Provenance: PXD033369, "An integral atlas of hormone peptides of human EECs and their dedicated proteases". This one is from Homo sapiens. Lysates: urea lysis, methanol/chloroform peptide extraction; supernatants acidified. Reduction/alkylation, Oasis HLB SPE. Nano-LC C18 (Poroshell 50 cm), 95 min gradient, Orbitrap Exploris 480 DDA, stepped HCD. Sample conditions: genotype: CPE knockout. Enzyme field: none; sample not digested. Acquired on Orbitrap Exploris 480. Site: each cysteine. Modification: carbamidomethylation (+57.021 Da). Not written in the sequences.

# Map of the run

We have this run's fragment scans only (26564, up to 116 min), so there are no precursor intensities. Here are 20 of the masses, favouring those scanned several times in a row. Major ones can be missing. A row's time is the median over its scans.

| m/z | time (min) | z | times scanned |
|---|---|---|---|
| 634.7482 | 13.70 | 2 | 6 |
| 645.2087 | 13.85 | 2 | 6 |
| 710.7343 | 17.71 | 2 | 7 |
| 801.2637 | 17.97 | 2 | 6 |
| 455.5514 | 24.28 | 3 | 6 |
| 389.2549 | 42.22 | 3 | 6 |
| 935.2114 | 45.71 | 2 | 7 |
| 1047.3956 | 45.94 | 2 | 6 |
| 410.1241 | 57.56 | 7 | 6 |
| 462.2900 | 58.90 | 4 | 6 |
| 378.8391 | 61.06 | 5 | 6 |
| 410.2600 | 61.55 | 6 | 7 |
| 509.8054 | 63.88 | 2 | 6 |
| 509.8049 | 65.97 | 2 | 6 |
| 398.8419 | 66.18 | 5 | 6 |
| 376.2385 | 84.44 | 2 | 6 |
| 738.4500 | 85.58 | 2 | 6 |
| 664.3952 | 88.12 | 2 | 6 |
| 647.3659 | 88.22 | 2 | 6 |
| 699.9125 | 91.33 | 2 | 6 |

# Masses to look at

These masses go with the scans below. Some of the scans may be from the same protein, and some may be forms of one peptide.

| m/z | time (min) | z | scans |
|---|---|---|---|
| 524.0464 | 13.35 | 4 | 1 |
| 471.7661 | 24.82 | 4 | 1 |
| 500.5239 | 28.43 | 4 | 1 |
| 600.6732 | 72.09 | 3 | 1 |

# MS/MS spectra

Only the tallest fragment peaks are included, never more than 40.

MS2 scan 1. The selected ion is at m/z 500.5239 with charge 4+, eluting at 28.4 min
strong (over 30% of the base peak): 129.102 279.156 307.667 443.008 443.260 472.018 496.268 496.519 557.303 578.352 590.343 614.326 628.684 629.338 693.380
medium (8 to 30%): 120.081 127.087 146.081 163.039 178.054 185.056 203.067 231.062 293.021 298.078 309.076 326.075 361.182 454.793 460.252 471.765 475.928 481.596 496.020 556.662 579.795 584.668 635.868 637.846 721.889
Sequence: DDTSRSIIRNVKGPVREG
Confidence: confident
Fragment annotation: 614.326 is y_6, 590.343 is y_16+++, 693.380 is b_12++, 307.667 is y_6++, 279.156 is y_5++, 557.303 is y_5, 629.338 is b_11++, 443.260 is y_16++++ M+1, 496.268 is p-NH3++++, 628.684 is y_17+++, 496.519 is p-NH3++++ M+1, 443.008 is y_16++++, 472.018 is y_17++++ M+1, 460.252 is y_4, 471.765 is y_17++++, 496.020 is p-H2O++++, 203.067 is a_2, 231.062 is b_2, 579.795 is b_10++, 481.596 is b_13+++, 721.889 is b_13++, 361.182 is y_3, 556.662 is y_15+++

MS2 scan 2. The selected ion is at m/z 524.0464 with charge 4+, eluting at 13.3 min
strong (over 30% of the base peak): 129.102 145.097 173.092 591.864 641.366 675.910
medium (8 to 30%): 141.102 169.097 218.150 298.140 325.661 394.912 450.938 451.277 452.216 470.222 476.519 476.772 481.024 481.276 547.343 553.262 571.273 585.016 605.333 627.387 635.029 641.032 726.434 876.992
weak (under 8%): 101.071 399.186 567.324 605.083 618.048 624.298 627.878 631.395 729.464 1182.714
Sequence: TAPAETATPAPVEKSPAKKKA
Confidence: confident
Fragment annotation: 591.864 is y_11++, 675.910 is y_13++, 145.097 is a_2, 641.366 is y_19+++ M+1, 173.092 is b_2, 394.912 is y_11+++, 451.277 is y_13+++ M+1, 450.938 is y_13+++, 571.273 is b_6, 641.032 is y_19+++, 553.262 is b_6-H2O, 169.097 is int AP, 141.102 is int AP-CO, 470.222 is b_5, 726.434 is y_14++, 627.387 is y_12++, 298.140 is int PAE, 218.150 is y_2, 481.276 is y_19++++ M+1, 452.216 is b_5-H2O, 481.024 is y_19++++, 876.992 is y_17++, 729.464 is y_7, 624.298 is b_7-H2O, 1182.714 is y_11, 399.186 is int PAET

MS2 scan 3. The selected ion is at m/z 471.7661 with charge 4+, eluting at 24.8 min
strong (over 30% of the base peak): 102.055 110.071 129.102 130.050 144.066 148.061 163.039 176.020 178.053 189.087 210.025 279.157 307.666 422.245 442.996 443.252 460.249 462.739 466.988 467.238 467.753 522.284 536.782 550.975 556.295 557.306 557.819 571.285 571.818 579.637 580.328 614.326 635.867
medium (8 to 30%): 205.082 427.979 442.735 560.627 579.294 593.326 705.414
Against scan 1, the neutral mass is about 115.03 Da lighter. Recurring here: that scan's y_4, y_5, y_5++, y_6 and y_6++. Moved by the same mass, divided by the ion's charge: that scan's b_10++ to 522.284 (b_9++ here), b_11++ to 571.818 (b_10++ here), b_12++ to 635.867 (b_11++ here), b_13+++ to 443.252 (b_12+++ here).
Sequence: DTSRSIIRNVKGPVREG
Confidence: fairly confident
Fragment annotation: 614.326 is y_6, 443.252 is b_12+++, 635.867 is b_11++, 189.087 is a_2, 557.306 is y_5, 460.249 is y_4, 279.157 is y_5++, 307.666 is y_6++, 571.818 is b_10++, 522.284 is b_9++, 102.055 is imm. E, 205.082 is y_2

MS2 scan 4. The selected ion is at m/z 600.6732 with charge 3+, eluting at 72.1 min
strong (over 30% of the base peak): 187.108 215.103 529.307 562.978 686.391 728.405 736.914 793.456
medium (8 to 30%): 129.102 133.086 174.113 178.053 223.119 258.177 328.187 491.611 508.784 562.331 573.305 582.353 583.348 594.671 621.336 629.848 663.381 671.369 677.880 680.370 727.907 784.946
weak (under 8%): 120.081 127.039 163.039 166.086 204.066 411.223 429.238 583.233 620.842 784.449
Sequence: DVLTLLESEREARRL
Confidence: confident
Fragment annotation: 187.108 is a_2, 736.914 is y_12++, 793.456 is y_13++, 215.103 is b_2, 529.307 is y_13+++, 728.405 is y_12-NH3++, 686.391 is y_11++, 629.848 is y_10++, 784.946 is y_13-NH3++, 727.907 is y_12-H2O++, 562.331 is y_14+++, 258.177 is y_4++, 594.671 is p-H2O+++, 491.611 is y_12+++, 573.305 is y_9++, 328.187 is b_3, 621.336 is y_10-NH3++, 508.784 is y_8++, 677.880 is y_11-NH3++, 784.449 is b_7, 620.842 is y_10-H2O++, 429.238 is b_4, 411.223 is b_4-H2O

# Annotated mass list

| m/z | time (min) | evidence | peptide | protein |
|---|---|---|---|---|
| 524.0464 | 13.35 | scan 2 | TAPAETATPAPVEKSPAKKKA | H1-5 |
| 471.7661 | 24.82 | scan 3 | DTSRSIIRNVKGPVREG | RPS28 |
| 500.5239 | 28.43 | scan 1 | DDTSRSIIRNVKGPVREG | RPS28 |
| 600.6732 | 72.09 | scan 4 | DVLTLLESEREARRL | RPS28 |

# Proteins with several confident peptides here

- Scans 1, 3 and 4: 3 peptides of Small ribosomal subunit protein eS28 (RPS28, P62857). These scans cover residues 36-68 of its 69 residues.